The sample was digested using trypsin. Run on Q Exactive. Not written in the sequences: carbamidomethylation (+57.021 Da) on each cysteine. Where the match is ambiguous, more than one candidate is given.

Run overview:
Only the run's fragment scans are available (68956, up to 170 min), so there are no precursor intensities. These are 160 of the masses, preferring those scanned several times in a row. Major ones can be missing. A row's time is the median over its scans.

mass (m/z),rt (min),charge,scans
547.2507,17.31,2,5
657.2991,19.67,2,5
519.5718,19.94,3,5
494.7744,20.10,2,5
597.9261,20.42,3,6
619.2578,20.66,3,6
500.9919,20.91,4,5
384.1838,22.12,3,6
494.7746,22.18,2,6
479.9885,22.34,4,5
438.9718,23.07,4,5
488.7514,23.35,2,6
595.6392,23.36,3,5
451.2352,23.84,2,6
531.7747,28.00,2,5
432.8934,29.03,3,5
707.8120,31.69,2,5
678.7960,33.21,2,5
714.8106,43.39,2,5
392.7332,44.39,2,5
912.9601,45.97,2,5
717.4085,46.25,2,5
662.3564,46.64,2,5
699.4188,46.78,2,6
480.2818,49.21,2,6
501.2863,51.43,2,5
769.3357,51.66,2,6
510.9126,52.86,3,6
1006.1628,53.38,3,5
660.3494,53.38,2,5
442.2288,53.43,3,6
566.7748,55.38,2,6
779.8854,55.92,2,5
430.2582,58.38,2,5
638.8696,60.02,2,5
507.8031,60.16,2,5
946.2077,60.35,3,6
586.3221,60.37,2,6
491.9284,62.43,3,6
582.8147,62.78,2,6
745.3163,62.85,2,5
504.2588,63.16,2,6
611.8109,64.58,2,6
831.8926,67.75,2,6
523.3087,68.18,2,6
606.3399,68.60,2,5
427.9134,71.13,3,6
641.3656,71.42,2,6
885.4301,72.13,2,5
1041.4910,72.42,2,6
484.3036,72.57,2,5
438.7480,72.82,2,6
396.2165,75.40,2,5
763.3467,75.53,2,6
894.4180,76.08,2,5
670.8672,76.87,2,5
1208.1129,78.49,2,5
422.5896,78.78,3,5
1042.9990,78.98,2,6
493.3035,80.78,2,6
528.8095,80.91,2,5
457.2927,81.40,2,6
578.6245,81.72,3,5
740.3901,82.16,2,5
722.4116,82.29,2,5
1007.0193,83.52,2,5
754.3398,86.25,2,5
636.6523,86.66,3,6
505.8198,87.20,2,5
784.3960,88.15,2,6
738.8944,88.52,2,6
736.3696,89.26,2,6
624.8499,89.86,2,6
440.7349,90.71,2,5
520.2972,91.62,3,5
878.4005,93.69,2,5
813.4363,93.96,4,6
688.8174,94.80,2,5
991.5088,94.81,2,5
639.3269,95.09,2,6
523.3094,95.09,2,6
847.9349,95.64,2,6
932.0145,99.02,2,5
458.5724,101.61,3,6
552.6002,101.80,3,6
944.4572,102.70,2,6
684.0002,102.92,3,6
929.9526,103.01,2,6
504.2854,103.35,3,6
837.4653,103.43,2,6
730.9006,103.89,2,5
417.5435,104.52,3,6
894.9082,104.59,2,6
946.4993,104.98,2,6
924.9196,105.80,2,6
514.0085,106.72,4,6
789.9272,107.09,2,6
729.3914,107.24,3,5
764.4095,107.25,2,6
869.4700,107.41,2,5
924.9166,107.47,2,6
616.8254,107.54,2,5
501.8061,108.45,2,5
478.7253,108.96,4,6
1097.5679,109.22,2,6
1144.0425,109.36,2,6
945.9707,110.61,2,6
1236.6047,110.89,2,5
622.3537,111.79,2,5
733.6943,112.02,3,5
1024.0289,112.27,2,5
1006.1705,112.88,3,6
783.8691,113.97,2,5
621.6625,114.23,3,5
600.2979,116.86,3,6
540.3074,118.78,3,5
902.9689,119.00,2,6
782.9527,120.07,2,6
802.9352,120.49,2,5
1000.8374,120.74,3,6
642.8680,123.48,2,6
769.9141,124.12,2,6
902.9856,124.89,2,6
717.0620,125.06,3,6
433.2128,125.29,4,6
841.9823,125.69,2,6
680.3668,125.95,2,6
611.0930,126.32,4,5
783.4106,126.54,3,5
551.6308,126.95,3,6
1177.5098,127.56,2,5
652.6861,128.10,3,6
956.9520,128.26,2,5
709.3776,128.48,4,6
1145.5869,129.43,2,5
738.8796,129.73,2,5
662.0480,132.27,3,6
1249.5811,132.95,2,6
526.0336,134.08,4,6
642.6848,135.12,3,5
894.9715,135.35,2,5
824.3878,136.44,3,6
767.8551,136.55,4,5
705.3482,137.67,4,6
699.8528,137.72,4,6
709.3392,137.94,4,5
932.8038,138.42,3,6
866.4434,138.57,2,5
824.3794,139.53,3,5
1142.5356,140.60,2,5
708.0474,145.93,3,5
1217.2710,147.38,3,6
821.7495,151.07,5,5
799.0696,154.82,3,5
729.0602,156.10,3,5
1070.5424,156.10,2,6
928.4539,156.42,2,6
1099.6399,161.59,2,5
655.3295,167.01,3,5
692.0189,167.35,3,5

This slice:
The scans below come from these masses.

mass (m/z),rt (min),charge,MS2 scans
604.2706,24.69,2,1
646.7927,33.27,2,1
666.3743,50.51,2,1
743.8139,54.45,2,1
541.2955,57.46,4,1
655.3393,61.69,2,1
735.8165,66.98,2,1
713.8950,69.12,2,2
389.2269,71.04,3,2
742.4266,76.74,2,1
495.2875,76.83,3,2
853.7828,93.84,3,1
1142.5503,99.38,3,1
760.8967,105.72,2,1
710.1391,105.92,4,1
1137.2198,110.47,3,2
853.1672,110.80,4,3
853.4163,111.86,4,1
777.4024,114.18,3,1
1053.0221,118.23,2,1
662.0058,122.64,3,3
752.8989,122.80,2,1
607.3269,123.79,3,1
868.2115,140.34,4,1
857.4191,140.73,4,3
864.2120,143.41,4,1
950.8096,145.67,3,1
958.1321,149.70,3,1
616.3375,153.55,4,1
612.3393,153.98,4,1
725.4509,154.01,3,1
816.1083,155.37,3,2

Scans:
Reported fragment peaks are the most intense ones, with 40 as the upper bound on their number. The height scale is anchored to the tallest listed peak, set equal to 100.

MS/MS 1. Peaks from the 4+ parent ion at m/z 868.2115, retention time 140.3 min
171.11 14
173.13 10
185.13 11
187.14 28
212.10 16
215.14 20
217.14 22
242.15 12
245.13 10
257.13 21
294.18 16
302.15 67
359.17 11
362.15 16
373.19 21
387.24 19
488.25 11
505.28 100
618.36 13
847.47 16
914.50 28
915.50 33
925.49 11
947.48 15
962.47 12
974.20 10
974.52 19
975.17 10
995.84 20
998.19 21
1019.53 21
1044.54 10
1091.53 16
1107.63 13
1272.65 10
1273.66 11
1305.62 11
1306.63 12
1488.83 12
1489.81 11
Fragment ions:
185.13: b2
294.18: y2
359.17: internal PNF
488.25: y4-NH3
505.28: y4
618.36: y5
847.47: y7
1107.63: y9
1488.83: y13
Leading candidate: LAMIAFGGMM(+15.99)QHYLLTGKGPVQFITQIPNFK picked at isotope +2, probability 0.15; LAM(+15.99)IAFGGMMQHYLLTGKGPVQFITQIPNFK picked at isotope +2, probability 0.15; LAMIAFGGM(+15.99)MQHYLLTGKGPVQFITQIPNFK picked at isotope +2, probability 0.15

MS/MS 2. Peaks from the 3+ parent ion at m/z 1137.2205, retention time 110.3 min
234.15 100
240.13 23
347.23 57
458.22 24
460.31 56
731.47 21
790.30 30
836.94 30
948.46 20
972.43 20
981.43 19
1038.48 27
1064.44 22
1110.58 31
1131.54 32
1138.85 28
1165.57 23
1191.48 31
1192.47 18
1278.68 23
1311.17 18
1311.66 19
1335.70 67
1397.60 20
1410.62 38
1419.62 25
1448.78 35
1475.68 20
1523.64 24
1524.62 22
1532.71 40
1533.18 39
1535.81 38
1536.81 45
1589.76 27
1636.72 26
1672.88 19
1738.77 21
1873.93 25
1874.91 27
Fragment ions:
234.15: y2
240.13: b2-H2O
347.23: y3
458.22: b4
460.31: y4
731.47: y7
790.30: b7
836.94: y18(2+)
972.43: b17-H2O(2+)
981.43: b17(2+)
1131.54: precursor-NH3(3+)
1191.48: b10
1278.68: y14
1335.70: y15
1410.62: b28-NH3(2+)
1448.78: y16
1475.68: b29(2+)
1523.64: b13
1532.71: y30-NH3(2+)
1535.81: y17
1536.81: y17 isotope
1636.72: b14
1672.88: y18
Leading candidate: KEAEGCDCLQGFQLTHSLGGGTGSGMGTLLISK, probability 0.90

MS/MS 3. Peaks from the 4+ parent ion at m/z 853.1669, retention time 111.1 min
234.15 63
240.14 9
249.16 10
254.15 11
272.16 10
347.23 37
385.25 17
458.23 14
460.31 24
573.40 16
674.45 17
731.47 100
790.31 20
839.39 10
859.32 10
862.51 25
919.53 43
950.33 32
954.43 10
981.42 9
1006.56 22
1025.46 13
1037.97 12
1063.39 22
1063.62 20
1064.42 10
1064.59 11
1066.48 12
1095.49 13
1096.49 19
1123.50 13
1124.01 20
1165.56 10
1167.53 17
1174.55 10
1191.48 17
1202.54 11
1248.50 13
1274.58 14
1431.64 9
The same neutral mass as scan 2, in a different charge state. Shared peaks include that scan's b4, b7, b10, b17(2+), y2, y3, y4 and y7.
Fragment ions:
234.15: y2
240.14: b2-H2O
254.15: internal GTL-H2O
272.16: internal GTL
347.23: y3
385.25: internal GTLL
458.23: b4
460.31: y4
573.40: y5
674.45: y6
731.47: y7
790.31: b7
862.51: y8
919.53: y9
950.33: b8
981.42: b17(2+)
1006.56: y10
1037.97: b18(2+)
1066.48: b19(2+)
1123.50: b21(2+)
1124.01: b21(2+) isotope
1191.48: b10
1202.54: b23(2+)
1248.50: b11
1274.58: b25(2+)
Leading candidate: KEAEGCDCLQGFQLTHSLGGGTGSGMGTLLISK, probability 0.99

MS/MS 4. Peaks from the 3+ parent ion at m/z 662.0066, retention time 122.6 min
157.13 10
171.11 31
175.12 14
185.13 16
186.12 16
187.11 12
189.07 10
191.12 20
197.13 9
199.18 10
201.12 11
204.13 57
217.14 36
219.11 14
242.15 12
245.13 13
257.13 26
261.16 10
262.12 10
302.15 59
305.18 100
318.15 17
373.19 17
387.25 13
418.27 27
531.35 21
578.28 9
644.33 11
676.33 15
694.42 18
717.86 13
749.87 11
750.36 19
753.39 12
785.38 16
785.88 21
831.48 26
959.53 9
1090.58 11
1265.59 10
Fragment ions:
157.13: a2
185.13: b2
186.12: y2-H2O
187.11: y2-NH3
189.07: internal GM
191.12: internal AF-CO
201.12: y4-NH3(2+)
204.13: y2
217.14: internal MI-CO
219.11: internal AF
245.13: internal MI
262.12: internal FGG
305.18: y3
418.27: y4
531.35: y5
694.42: y6
831.48: y7
959.53: y8
1090.58: y9
Leading candidate: LAMIAFGGMMQHYLLTGK picked at isotope +2, probability 0.90

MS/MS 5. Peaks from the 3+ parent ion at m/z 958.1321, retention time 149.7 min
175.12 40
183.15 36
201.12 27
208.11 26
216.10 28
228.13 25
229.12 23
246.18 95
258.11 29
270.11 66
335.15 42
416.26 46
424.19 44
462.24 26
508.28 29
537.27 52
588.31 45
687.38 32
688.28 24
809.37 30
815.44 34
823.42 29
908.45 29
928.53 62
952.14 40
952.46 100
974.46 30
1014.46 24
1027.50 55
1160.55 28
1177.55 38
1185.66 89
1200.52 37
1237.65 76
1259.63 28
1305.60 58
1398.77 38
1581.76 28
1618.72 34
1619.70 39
Fragment ions:
208.11: b2-H2O
246.18: y2
424.19: b4-NH3
508.28: y4
537.27: b5-NH3
823.42: y7
908.45: b9-H2O
952.14: precursor-H2O(3+)
952.46: precursor-NH3(3+)
1027.50: y9
1200.52: b12-NH3
1237.65: y11
1618.72: b16-NH3
Leading candidate: QPTNLDGSLPGDVGFDPLGFSEVFDVK with a sodium ion in place of a proton (+21.982 Da); the site is not settled, probability 0.40

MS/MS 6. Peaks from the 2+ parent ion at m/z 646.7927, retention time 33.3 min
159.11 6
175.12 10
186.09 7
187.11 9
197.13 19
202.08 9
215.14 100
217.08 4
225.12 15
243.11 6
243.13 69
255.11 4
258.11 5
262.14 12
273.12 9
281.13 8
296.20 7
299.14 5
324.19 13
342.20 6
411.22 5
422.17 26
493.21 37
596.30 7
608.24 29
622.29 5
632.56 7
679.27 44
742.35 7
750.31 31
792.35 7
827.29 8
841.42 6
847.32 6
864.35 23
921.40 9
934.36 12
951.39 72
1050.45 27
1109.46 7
Fragment ions:
159.11: internal VS-CO
186.09: internal NA
187.11: internal VS
202.08: internal SN
215.14: a2
225.12: b2-H2O
243.13: b2
255.11: internal SNA-H2O
258.11: internal AAD
262.14: y2
273.12: internal SNA
324.19: b3-H2O
342.20: b3
411.22: b4-H2O
422.17: y3
493.21: y4
596.30: b6-H2O
608.24: y5
679.27: y6
750.31: y7
847.32: y8-NH3
864.35: y8
934.36: y9-NH3
951.39: y9
1050.45: y10
Leading candidate: ELVSNAADACDK, probability 0.90

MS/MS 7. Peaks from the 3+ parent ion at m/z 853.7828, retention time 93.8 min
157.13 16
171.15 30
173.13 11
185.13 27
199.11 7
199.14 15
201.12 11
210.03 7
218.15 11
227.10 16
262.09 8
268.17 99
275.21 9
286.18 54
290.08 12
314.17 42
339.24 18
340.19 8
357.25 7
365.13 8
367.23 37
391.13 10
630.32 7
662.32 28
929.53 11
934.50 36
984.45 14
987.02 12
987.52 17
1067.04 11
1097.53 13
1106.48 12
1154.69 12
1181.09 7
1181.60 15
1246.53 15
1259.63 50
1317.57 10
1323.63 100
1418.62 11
Fragment ions: no ion series assigned
Leading candidate: unidentified

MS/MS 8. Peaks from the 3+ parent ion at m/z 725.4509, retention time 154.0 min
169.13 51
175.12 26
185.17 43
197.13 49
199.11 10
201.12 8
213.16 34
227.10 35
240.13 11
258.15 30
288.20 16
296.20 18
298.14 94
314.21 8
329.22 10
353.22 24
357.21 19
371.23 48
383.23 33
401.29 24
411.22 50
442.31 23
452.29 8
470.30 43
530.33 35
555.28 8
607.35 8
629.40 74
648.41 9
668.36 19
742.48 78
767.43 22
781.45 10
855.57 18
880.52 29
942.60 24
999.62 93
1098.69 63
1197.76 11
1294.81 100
Fragment ions:
169.13: internal VP-CO
175.12: y1
185.17: a2
197.13: internal VP
199.11: internal PE-CO
201.12: internal VT
213.16: b2
227.10: internal PE
240.13: internal VTG-H2O
258.15: internal VTG
288.20: y2
296.20: b3-H2O
298.14: internal PEA
314.21: b3
353.22: b4-H2O
357.21: internal VTGV
371.23: b4
401.29: y3
411.22: internal PEAI
442.31: a5
452.29: b5-H2O
470.30: b5
530.33: y4
607.35: internal PEAIPV
629.40: y5
742.48: y6
767.43: b8
855.57: y7
880.52: b9
942.60: y8
999.62: y9
1098.69: y10
1197.76: y11
1294.81: y12
Leading candidate: IVTGVPEAIPVVGSLLVELLR, probability 0.99

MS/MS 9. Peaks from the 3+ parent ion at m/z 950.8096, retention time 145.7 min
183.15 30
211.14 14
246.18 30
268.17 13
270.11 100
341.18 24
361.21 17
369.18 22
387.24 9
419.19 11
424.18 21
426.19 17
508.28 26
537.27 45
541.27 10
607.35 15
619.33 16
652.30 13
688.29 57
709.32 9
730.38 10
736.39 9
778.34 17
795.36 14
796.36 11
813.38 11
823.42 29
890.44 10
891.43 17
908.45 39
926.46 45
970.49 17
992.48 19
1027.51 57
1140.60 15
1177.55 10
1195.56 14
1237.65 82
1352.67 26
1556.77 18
Fragment ions:
183.15: internal LP-CO
211.14: internal LP
246.18: y2
268.17: internal LPG
270.11: internal PGD
361.21: y3
369.18: internal PGDV
419.19: internal DVGF
424.18: b4-NH3
508.28: y4
537.27: b5-NH3
541.27: internal PTNLD
607.35: y5
619.33: y11(2+)
652.30: b6-NH3
709.32: b7-NH3
736.39: y6
795.36: b8-H2O
813.38: b8
823.42: y7
908.45: b9-H2O
926.46: b9
970.49: y8
1027.51: y9
1140.60: y10
1177.55: b12-H2O
1195.56: b12
1237.65: y11
1352.67: y12
1556.77: y14
Leading candidate: QPTNLDGSLPGDVGFDPLGFSEVFDVK, probability 0.99

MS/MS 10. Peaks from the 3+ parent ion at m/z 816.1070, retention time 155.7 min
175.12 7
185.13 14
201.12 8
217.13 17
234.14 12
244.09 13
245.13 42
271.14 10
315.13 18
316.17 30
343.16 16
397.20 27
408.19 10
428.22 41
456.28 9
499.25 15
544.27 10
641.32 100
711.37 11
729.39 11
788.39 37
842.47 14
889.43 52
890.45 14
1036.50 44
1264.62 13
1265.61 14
Fragment ions:
185.13: b2
234.14: y2
244.09: internal QD
245.13: internal ML
316.17: b3
343.16: internal VQD
397.20: y3
408.19: internal PFY
544.27: y4
641.32: y5
711.37: b8-H2O
729.39: b8
788.39: y6
842.47: b9
889.43: y7
1036.50: y8
1264.62: y10
Leading candidate: IAMLAATGLIVQDLFTFPFYSK, probability 0.90

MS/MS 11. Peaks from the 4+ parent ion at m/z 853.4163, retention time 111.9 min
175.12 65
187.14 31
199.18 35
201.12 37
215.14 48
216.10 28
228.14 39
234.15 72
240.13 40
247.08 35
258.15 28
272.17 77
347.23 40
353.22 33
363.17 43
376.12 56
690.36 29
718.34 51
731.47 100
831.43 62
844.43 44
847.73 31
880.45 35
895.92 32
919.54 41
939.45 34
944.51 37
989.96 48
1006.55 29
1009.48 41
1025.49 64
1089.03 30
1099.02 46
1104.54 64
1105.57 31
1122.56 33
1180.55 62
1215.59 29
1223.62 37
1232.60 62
Fragment ions:
234.15: y2
240.13: b2-H2O
258.15: b2
347.23: y3
731.47: y7
919.54: y9
Leading candidate: KEAEGCDCLQGFQLTHSLGGGTGSGMGTLLISK picked at isotope +1, probability 0.55

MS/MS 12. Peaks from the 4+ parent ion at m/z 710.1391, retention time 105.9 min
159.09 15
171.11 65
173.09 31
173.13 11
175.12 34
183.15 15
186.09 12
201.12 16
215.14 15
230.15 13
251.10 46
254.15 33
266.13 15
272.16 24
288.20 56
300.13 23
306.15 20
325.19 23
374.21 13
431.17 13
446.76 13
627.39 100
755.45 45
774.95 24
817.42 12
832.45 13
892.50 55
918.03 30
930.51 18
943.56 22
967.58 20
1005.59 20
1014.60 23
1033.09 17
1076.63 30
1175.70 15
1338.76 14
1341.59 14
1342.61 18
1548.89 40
Fragment ions:
171.11: b2
173.09: internal TA
173.13: internal VT-CO
175.12: y1
186.09: internal GQ
201.12: internal VT
230.15: internal TK
254.15: b3-H2O
266.13: internal HQ
272.16: b3
288.20: y2
300.13: internal NGQ
325.19: b4-H2O
374.21: internal PIY
431.17: internal MNGQ
446.76: y7(2+)
627.39: y5
755.45: y6
774.95: y13(2+)
832.45: y22(3+)
892.50: y7
918.03: y16(2+)
967.58: y17(2+)
1005.59: y8
1033.09: y18(2+)
1076.63: y9
1175.70: y10
1338.76: y11
1548.89: y13
Leading candidate: AVTAMNGQMVGTKPIYVALHQPIEIR, probability 0.99

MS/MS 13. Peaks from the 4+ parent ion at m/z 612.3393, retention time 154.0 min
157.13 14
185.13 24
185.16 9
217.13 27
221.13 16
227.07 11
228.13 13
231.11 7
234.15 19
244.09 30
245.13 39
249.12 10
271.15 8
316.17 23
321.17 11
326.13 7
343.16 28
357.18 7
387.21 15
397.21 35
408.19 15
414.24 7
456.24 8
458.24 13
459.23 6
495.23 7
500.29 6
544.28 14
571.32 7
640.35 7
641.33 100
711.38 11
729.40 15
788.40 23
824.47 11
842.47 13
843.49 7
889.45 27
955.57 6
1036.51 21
Same neutral mass as scan 10, at another charge, but 2 min earlier. The peaks in common include scan 10's b9, y2, y3, y4, y5, y6, y7 and y8.
Fragment ions:
157.13: a2
185.13: b2
217.13: internal FP-CO
221.13: internal FT-CO
228.13: internal VQ
231.11: internal FT-H2O
234.15: y2
244.09: internal QD
245.13: internal FP
249.12: internal FT
316.17: b3
321.17: y5(2+)
343.16: internal VQD
357.18: internal QDL
387.21: internal AMLA
397.21: y3
408.19: internal PFY
495.23: internal PFYS
500.29: b5
544.28: y4
571.32: b6
641.33: y5
711.38: b8-H2O
729.40: b8
788.40: y6
824.47: b9-H2O
842.47: b9
889.45: y7
955.57: b10
1036.51: y8
Leading candidate: IAMLAATGLIVQDLFTFPFYSK, probability 0.99

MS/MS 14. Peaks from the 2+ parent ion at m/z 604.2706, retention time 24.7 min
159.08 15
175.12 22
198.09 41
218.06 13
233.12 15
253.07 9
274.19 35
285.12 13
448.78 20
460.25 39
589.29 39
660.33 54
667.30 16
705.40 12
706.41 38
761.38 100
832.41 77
Fragment ions: no ion series assigned
Leading candidate: unknown

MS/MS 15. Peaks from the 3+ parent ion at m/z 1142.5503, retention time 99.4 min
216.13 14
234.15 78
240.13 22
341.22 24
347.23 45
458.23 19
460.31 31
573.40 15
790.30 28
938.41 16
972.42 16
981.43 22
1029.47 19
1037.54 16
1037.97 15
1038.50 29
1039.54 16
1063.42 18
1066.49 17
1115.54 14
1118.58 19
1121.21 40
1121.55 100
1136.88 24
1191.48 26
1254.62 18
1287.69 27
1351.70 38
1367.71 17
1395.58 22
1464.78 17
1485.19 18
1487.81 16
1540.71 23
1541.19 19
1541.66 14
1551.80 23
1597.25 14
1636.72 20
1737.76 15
Against scan 2, this peptide measures about 15.99 Da heavier. The peaks in common include that scan's b4, b7, b10, b14, b17(2+), y2, y3 and y4. Shifted by that mass: scan 2's y15 to 1351.70, y16 to 1464.78, y17 to 1551.80.
Fragment ions:
216.13: y2-H2O
234.15: y2
240.13: b2-H2O
347.23: y3
458.23: b4
460.31: y4
573.40: y5
790.30: b7
972.42: b17-H2O(2+)
981.43: b17(2+)
1029.47: b18-NH3(2+)
1037.97: b18(2+)
1063.42: b9
1066.49: b19(2+)
1121.21: precursor-CH4SO(3+)
1121.55: precursor-CH4SO(3+) isotope
1136.88: precursor-NH3(3+)
1191.48: b10
1287.69: y15-CH4SO
1351.70: y15
1395.58: b12
1464.78: y16
1487.81: y17-CH4SO
1540.71: y30-NH3(2+)
1551.80: y17
1636.72: b14
1737.76: b15
Leading candidate: KEAEGCDCLQGFQLTHSLGGGTGSGM(+15.99)GTLLISK, probability 0.90

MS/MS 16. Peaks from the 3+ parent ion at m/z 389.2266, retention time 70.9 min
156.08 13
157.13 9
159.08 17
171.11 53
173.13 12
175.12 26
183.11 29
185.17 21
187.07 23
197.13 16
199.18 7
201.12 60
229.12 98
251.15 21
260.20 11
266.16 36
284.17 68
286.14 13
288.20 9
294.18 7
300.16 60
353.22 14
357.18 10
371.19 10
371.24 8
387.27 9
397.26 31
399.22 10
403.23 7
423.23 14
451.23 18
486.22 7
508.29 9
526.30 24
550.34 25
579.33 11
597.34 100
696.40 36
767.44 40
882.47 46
Fragment ions:
171.11: b2
175.12: y1
294.18: internal VPP
300.16: internal AVE
399.22: internal AVEV
403.23: y3
579.33: y5-H2O
597.34: y5
696.40: y6
Leading candidate: GLAVEVPPLDR, probability 0.99

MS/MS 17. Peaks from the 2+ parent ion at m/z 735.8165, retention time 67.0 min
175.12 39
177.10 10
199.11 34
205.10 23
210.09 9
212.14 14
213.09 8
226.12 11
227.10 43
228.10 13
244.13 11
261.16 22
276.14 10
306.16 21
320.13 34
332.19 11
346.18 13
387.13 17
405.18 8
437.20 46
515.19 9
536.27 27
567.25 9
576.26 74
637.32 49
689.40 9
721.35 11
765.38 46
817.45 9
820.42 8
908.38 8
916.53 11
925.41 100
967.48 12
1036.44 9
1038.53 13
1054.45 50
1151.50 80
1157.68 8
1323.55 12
Fragment ions:
175.12: y1
177.10: a2
199.11: internal PE-CO
205.10: b2
213.09: internal DP
227.10: internal PE
306.16: y2
320.13: b3
387.13: internal PEC
437.20: y3
515.19: internal PECQ
536.27: y4
567.25: y9-H2O(2+)
576.26: y9(2+)
637.32: y5
765.38: y6
908.38: y7-NH3
925.41: y7
1036.44: y8-H2O
1054.45: y8
1151.50: y9
1323.55: y11
Leading candidate: FGDPECQTVMMR, probability 0.99

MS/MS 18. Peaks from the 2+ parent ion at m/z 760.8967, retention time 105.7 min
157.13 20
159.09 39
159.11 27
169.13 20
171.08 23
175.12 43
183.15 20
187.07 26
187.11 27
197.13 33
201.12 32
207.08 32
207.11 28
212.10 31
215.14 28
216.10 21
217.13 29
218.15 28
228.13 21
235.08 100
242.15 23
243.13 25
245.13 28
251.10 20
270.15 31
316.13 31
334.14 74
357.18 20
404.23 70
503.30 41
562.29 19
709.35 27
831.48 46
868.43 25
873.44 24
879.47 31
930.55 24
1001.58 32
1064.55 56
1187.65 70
Fragment ions:
159.09: immonium W
159.11: internal SV-CO
171.08: b2-CH4SO
187.07: internal EG
187.11: internal SV
201.12: y2-NH3
207.08: a2
216.10: internal TN
218.15: y2
228.13: internal NL
235.08: b2
270.15: b3-CH4SO
316.13: b3-H2O
334.14: b3
357.18: internal VAEG
404.23: y3
503.30: y4
831.48: y7
930.55: y8
1187.65: y11
Leading candidate: M(+15.99)SVAEGVTNLVWAK, probability 0.99

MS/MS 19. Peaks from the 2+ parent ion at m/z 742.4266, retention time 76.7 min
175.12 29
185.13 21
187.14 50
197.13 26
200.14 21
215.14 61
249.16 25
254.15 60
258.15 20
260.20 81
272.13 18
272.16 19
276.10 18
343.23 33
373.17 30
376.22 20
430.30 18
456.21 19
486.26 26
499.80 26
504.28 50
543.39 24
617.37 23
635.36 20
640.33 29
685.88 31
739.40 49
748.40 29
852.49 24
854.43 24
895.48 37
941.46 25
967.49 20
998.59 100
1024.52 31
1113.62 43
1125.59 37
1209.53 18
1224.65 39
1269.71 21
Fragment ions:
185.13: internal IA
187.14: a2
197.13: b2-H2O
215.14: b2
254.15: b3-H2O
258.15: internal TGV
260.20: y2
272.13: internal GVD
272.16: b3
373.17: internal TGVD
430.30: y4
456.21: internal DPDK
486.26: b5
499.80: y9(2+)
543.39: y5
635.36: y12(2+)
640.33: internal PDKDIA
685.88: y13(2+)
941.46: b9
998.59: y9
1113.62: y10
1125.59: b11
1224.65: b12
1269.71: y12
Leading candidate: LTGVDPDKDIAVLK, probability 0.99

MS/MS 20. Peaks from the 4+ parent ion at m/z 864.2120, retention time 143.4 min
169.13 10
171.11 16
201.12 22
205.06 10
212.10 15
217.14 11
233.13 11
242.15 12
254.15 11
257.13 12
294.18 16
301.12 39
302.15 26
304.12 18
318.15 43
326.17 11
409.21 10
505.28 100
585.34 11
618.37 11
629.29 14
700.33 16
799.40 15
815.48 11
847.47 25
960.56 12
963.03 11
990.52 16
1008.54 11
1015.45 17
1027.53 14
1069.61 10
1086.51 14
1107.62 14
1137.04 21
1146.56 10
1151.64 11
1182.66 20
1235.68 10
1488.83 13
Fragment ions:
254.15: internal GPV
294.18: y2
505.28: y4
585.34: internal PVQFI
618.37: y5
847.47: y7
960.56: y8
1008.54: y27(3+)
1107.62: y9
1235.68: y10
1488.83: y13
Leading candidate: LAMIAFGGMMQHYLLTGKGPVQFITQIPNFK picked at isotope +2, probability 0.75; LAMIAFGGMMQ(+0.98)HYLLTGKGPVQFITQIPNFK picked at isotope +1, probability 0.15

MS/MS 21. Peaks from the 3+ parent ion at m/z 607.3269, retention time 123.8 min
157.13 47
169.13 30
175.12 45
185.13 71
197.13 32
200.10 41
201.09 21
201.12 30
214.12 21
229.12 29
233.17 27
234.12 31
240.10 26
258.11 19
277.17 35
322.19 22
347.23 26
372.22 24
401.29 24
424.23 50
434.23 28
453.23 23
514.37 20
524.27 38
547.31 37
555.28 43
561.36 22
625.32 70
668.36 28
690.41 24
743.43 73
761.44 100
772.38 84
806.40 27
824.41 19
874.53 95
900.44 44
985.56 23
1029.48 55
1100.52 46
Fragment ions:
175.12: y1
201.12: a2
229.12: b2
401.29: y3
514.37: y4
Leading candidate: IDFPNKDVDDFIILR, probability 0.70

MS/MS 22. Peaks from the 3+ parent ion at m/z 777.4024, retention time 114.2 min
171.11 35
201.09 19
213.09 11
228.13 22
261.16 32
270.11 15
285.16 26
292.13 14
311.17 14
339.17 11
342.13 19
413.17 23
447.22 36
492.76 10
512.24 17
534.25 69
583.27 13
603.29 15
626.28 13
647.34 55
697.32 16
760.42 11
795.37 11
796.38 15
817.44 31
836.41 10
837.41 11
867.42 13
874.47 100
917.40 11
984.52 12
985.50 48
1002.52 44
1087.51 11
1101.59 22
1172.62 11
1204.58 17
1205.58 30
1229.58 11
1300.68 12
Fragment ions:
171.11: b2
201.09: internal EA
213.09: internal PD
228.13: internal IN
261.16: y3
285.16: b3
292.13: internal AYG
342.13: internal PDE
413.17: internal PDEA
447.22: y5
492.76: y11-H2O(2+)
512.24: internal PDEAV
534.25: y6
583.27: internal PDEAVA
626.28: b6
647.34: y7
697.32: b7
760.42: y8
796.38: b8
817.44: y9
867.42: b9
874.47: y10
984.52: y11-H2O
985.50: y11-NH3
1002.52: y11
1087.51: b11
1101.59: y12
1172.62: y13
1229.58: b13
1300.68: y15
Leading candidate: GINPDEAVAYGAAVQGGILSGEGGK, probability 0.99

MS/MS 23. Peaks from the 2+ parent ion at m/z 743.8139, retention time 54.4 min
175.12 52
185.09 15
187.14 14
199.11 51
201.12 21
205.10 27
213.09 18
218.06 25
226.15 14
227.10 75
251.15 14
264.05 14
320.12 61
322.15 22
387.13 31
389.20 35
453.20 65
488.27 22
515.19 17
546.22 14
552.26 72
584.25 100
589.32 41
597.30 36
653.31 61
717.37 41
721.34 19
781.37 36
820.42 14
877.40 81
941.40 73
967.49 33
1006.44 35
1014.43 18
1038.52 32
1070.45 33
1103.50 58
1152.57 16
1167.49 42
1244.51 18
Relative to scan 17, this peptide measures about 15.99 Da heavier. Recurring here: scan 17's b2, b3 and y1. Shifted by that mass: scan 17's y2 to 322.15, y3 to 453.20, y4 to 552.26, y5 to 653.31, y6 to 781.37.
Fragment ions:
175.12: y1
185.09: internal DP-CO
199.11: internal PE-CO
201.12: internal TV
205.10: b2
213.09: internal DP
227.10: internal PE
320.12: b3
322.15: y2
387.13: internal PEC
389.20: y3-CH4SO
453.20: y3
488.27: y4-CH4SO
515.19: internal PECQ
546.22: b5
552.26: y4
584.25: y9(2+)
589.32: y5-CH4SO
653.31: y5
717.37: y6-CH4SO
781.37: y6
877.40: y7-CH4SO
941.40: y7
1006.44: y8-CH4SO
1070.45: y8
1103.50: y9-CH4SO
1167.49: y9
Leading candidate: FGDPECQTVMM(+15.99)R, probability 0.90; FGDPECQTVM(+15.99)MR, probability 0.05

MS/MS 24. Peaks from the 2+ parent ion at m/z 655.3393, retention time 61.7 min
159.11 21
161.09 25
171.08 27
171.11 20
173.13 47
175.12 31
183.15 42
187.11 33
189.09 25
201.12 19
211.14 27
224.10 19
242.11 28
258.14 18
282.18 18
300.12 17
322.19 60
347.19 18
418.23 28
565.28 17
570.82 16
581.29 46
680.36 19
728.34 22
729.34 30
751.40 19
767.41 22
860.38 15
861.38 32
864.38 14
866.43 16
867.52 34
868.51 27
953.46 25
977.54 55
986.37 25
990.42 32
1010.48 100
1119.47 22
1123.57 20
Fragment ions:
159.11: a2
187.11: b2
258.14: y2-H2O
282.18: b3-H2O
347.19: y3
418.23: y4
581.29: y5
680.36: y6
751.40: y7
866.43: y8
953.46: y9
1010.48: y10
1123.57: y11
Leading candidate: VSIGSDAVYAAEK, probability 0.99

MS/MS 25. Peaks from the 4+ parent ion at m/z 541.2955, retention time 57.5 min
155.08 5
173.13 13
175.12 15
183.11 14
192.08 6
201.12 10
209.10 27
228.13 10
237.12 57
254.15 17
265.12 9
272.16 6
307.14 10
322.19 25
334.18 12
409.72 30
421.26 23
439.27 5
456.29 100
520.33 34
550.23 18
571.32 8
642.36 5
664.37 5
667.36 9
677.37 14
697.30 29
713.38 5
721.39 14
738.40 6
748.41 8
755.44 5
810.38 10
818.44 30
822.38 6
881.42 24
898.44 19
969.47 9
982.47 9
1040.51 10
Fragment ions: no ion series assigned
Leading candidate: unassigned

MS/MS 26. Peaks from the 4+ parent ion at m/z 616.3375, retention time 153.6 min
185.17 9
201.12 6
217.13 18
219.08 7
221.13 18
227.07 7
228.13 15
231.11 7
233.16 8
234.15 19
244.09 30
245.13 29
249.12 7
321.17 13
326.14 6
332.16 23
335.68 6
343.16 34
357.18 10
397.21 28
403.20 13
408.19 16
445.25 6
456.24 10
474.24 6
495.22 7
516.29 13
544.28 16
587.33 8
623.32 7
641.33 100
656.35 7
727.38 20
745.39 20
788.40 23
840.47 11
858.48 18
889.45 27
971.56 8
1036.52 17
Relative to scan 13, the neutral mass is about 15.99 Da heavier. Shared peaks include that scan's y2, y3, y4, y5, y5(2+), y6, y7 and y8. Moved by the same mass: that scan's b3 to 332.16, b5 to 516.29, b6 to 587.33, b8 to 745.39, b9 to 858.48.
Fragment ions:
217.13: internal FP-CO
219.08: internal AM(+15.99)
221.13: internal FT-CO
228.13: internal VQ
231.11: internal FT-H2O
234.15: y2
244.09: internal QD
245.13: internal FP
249.12: internal FT
321.17: y5(2+)
332.16: b3
343.16: internal VQD
357.18: internal QDL
397.21: y3
403.20: internal AM(+15.99)LA
408.19: internal PFY
445.25: b4
456.24: internal IVQD
495.22: internal PFYS
516.29: b5
544.28: y4
587.33: b6
623.32: y5-H2O
641.33: y5
727.38: b8-H2O
745.39: b8
788.40: y6
840.47: b9-H2O
858.48: b9
889.45: y7
971.56: b10
1036.52: y8
Leading candidate: IAM(+15.99)LAATGLIVQDLFTFPFYSK, probability 0.99

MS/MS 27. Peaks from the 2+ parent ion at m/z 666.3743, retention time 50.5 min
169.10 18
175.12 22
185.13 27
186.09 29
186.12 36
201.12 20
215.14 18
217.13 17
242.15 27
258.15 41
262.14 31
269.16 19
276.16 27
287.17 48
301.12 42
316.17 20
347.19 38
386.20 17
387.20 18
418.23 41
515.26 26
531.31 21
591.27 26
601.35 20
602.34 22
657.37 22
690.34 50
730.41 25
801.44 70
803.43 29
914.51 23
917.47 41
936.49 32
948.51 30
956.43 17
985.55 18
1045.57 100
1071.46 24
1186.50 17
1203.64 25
Fragment ions:
169.10: b2-NH3
185.13: internal IA
186.12: b2
242.15: internal QI
258.15: y2-H2O
269.16: b3-H2O
276.16: y2
287.17: b3
316.17: internal PFA
347.19: y3
387.20: internal PFAA
418.23: y4
515.26: internal PFAAQ
531.31: y5
657.37: precursor-H2O(2+)
730.41: y7
914.51: b9
948.51: y9
985.55: b10
1045.57: y10
1203.64: y12
Leading candidate: KGTPFAAQIAAEK, probability 0.99

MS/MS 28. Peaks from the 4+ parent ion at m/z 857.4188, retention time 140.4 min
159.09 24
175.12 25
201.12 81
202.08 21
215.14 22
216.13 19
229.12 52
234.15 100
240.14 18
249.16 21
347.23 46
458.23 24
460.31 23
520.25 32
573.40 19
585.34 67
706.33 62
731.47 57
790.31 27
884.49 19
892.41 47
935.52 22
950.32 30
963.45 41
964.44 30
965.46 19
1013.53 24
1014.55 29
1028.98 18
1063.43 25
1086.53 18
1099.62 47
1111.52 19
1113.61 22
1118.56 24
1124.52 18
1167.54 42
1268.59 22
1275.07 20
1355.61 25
Fragment ions:
202.08: internal GSG
216.13: y2-H2O
234.15: y2
240.14: b2-H2O
347.23: y3
458.23: b4
460.31: y4
573.40: y5
731.47: y7
790.31: b7
935.52: y9
1063.43: b9
Leading candidate: KEAEGCDCLQGFQLTHSLGGGTGSGM(+15.99)GTLLISK picked at isotope +1, probability 0.80; KEAEGCDCLQGFQ(+0.98)LTHSLGGGTGSGM(+15.99)GTLLISK, probability 0.05

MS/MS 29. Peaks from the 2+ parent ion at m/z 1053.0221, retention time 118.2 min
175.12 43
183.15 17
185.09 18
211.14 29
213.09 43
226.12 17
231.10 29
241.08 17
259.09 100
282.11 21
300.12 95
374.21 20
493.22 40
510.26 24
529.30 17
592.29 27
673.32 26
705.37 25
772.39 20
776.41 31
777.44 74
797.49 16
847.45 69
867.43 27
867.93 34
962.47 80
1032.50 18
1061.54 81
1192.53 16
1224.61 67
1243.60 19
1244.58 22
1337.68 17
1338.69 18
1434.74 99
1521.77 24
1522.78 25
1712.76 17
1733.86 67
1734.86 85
Fragment ions:
175.12: y1
183.15: internal IP-CO
185.09: internal SP
211.14: internal IP
213.09: internal PD
231.10: a2
241.08: b2-H2O
259.09: b2
282.11: internal PDS-H2O
300.12: internal PDS
374.21: internal PLY
493.22: y4
510.26: internal PDSPL
592.29: y5
673.32: internal PDSPLY
705.37: y6
776.41: y7
847.45: y8
867.43: y16(2+)
867.93: y16(2+) isotope
962.47: y9
1061.54: y10
1224.61: y11
1434.74: y13
1521.77: y14
1522.78: y14 isotope
1733.86: y16
1734.86: y16 isotope
Leading candidate: EEIPDSPLYVDAALVCTGR, probability 0.99

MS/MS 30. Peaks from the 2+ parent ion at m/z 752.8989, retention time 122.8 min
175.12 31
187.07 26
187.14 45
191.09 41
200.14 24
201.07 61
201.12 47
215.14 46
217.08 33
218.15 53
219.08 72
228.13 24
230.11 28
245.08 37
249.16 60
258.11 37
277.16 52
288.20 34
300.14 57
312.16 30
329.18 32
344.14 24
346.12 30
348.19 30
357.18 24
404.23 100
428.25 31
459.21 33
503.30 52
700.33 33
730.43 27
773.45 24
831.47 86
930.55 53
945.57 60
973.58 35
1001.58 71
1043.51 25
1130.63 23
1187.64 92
Relative to scan 18, this peptide measures about 16.00 Da lighter. Recurring here: that scan's y2, y3, y4, y7, y8 and y11. Shifted by that mass: scan 18's b2 to 219.08.
Fragment ions:
187.07: internal EG
191.09: a2
200.14: y2-H2O
201.07: b2-H2O
201.12: y2-NH3
218.15: y2
219.08: b2
228.13: internal NL
258.11: internal AEG
300.14: b3-H2O
329.18: internal TNL
357.18: internal VAEG
404.23: y3
428.25: internal VTNL
503.30: y4
730.43: y6
831.47: y7
930.55: y8
1187.64: y11
Leading candidate: MSVAEGVTNLVWAK, probability 0.99

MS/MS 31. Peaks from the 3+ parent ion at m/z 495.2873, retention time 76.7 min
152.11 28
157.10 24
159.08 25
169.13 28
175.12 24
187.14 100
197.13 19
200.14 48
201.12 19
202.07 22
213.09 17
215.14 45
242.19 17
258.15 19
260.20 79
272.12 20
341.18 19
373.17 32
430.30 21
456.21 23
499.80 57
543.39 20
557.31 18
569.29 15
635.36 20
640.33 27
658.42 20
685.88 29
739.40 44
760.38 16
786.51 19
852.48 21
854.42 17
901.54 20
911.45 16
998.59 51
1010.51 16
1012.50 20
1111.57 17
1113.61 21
Same neutral mass as scan 19, at another charge and at about the same time. The peaks in common include scan 19's y2, y4, y5, y9, y9(2+), y10, y12(2+) and y13(2+).
Fragment ions:
157.10: internal GV
159.08: internal TG
187.14: a2
197.13: b2-H2O
213.09: internal DP
215.14: b2
242.19: y2-H2O
258.15: internal TGV
260.20: y2
272.12: internal GVD
341.18: internal PDK
373.17: internal TGVD
430.30: y4
456.21: internal DPDK
499.80: y9(2+)
543.39: y5
557.31: y10(2+)
569.29: internal PDKDI
635.36: y12(2+)
640.33: internal PDKDIA
658.42: y6
685.88: y13(2+)
786.51: y7
901.54: y8
998.59: y9
1113.61: y10
Leading candidate: LTGVDPDKDIAVLK, probability 0.99

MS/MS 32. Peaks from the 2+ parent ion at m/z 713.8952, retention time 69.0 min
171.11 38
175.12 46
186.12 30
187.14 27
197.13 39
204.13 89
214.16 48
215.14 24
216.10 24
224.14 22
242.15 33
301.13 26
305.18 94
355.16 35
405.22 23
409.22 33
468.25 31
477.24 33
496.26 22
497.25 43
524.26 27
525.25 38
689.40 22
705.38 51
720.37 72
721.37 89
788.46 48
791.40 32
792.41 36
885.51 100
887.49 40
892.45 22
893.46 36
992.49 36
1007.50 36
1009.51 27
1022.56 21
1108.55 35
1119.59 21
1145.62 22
Fragment ions: no ion series assigned
Leading candidate: unidentified

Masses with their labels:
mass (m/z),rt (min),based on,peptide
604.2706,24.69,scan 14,not assigned
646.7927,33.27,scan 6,ELVSNAADACDK
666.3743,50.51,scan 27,KGTPFAAQIAAEK
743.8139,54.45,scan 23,FGDPECQTVMM(+15.99)R (site uncertain)
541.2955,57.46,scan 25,not assigned
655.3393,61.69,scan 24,VSIGSDAVYAAEK
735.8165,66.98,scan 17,FGDPECQTVMMR
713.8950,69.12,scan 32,not assigned
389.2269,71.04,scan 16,GLAVEVPPLDR
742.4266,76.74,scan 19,LTGVDPDKDIAVLK
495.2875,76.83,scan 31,LTGVDPDKDIAVLK
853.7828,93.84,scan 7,not assigned
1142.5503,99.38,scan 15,KEAEGCDCLQGFQLTHSLGGGTGSGM(+15.99)GTLLISK
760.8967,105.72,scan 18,M(+15.99)SVAEGVTNLVWAK
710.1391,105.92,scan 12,AVTAMNGQMVGTKPIYVALHQPIEIR
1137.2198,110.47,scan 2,KEAEGCDCLQGFQLTHSLGGGTGSGMGTLLISK
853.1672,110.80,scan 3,KEAEGCDCLQGFQLTHSLGGGTGSGMGTLLISK
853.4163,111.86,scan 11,KEAEGCDCLQGFQLTHSLGGGTGSGMGTLLISK picked at isotope +1 (uncertain)
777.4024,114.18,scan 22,GINPDEAVAYGAAVQGGILSGEGGK
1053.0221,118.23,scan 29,EEIPDSPLYVDAALVCTGR
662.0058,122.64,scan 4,LAMIAFGGMMQHYLLTGK picked at isotope +2
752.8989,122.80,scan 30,MSVAEGVTNLVWAK
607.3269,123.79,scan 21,IDFPNKDVDDFIILR (uncertain)
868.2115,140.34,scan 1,LAMIAFGGMM(+15.99)QHYLLTGKGPVQFITQIPNFK picked at isotope +2 (only a guess)
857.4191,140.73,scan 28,KEAEGCDCLQGFQLTHSLGGGTGSGM(+15.99)GTLLISK picked at isotope +1 (uncertain)
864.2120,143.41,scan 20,LAMIAFGGMMQHYLLTGKGPVQFITQIPNFK picked at isotope +2 (uncertain)
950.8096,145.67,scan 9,QPTNLDGSLPGDVGFDPLGFSEVFDVK
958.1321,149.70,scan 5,"QPTNLDGSLPGDVGFDPLGFSEVFDVK, carrying a sodium ion in place of a proton (+21.982 Da) at an undetermined site (only a guess)"
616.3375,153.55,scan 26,IAM(+15.99)LAATGLIVQDLFTFPFYSK
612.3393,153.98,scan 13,IAMLAATGLIVQDLFTFPFYSK
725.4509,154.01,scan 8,IVTGVPEAIPVVGSLLVELLR
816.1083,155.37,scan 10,IAMLAATGLIVQDLFTFPFYSK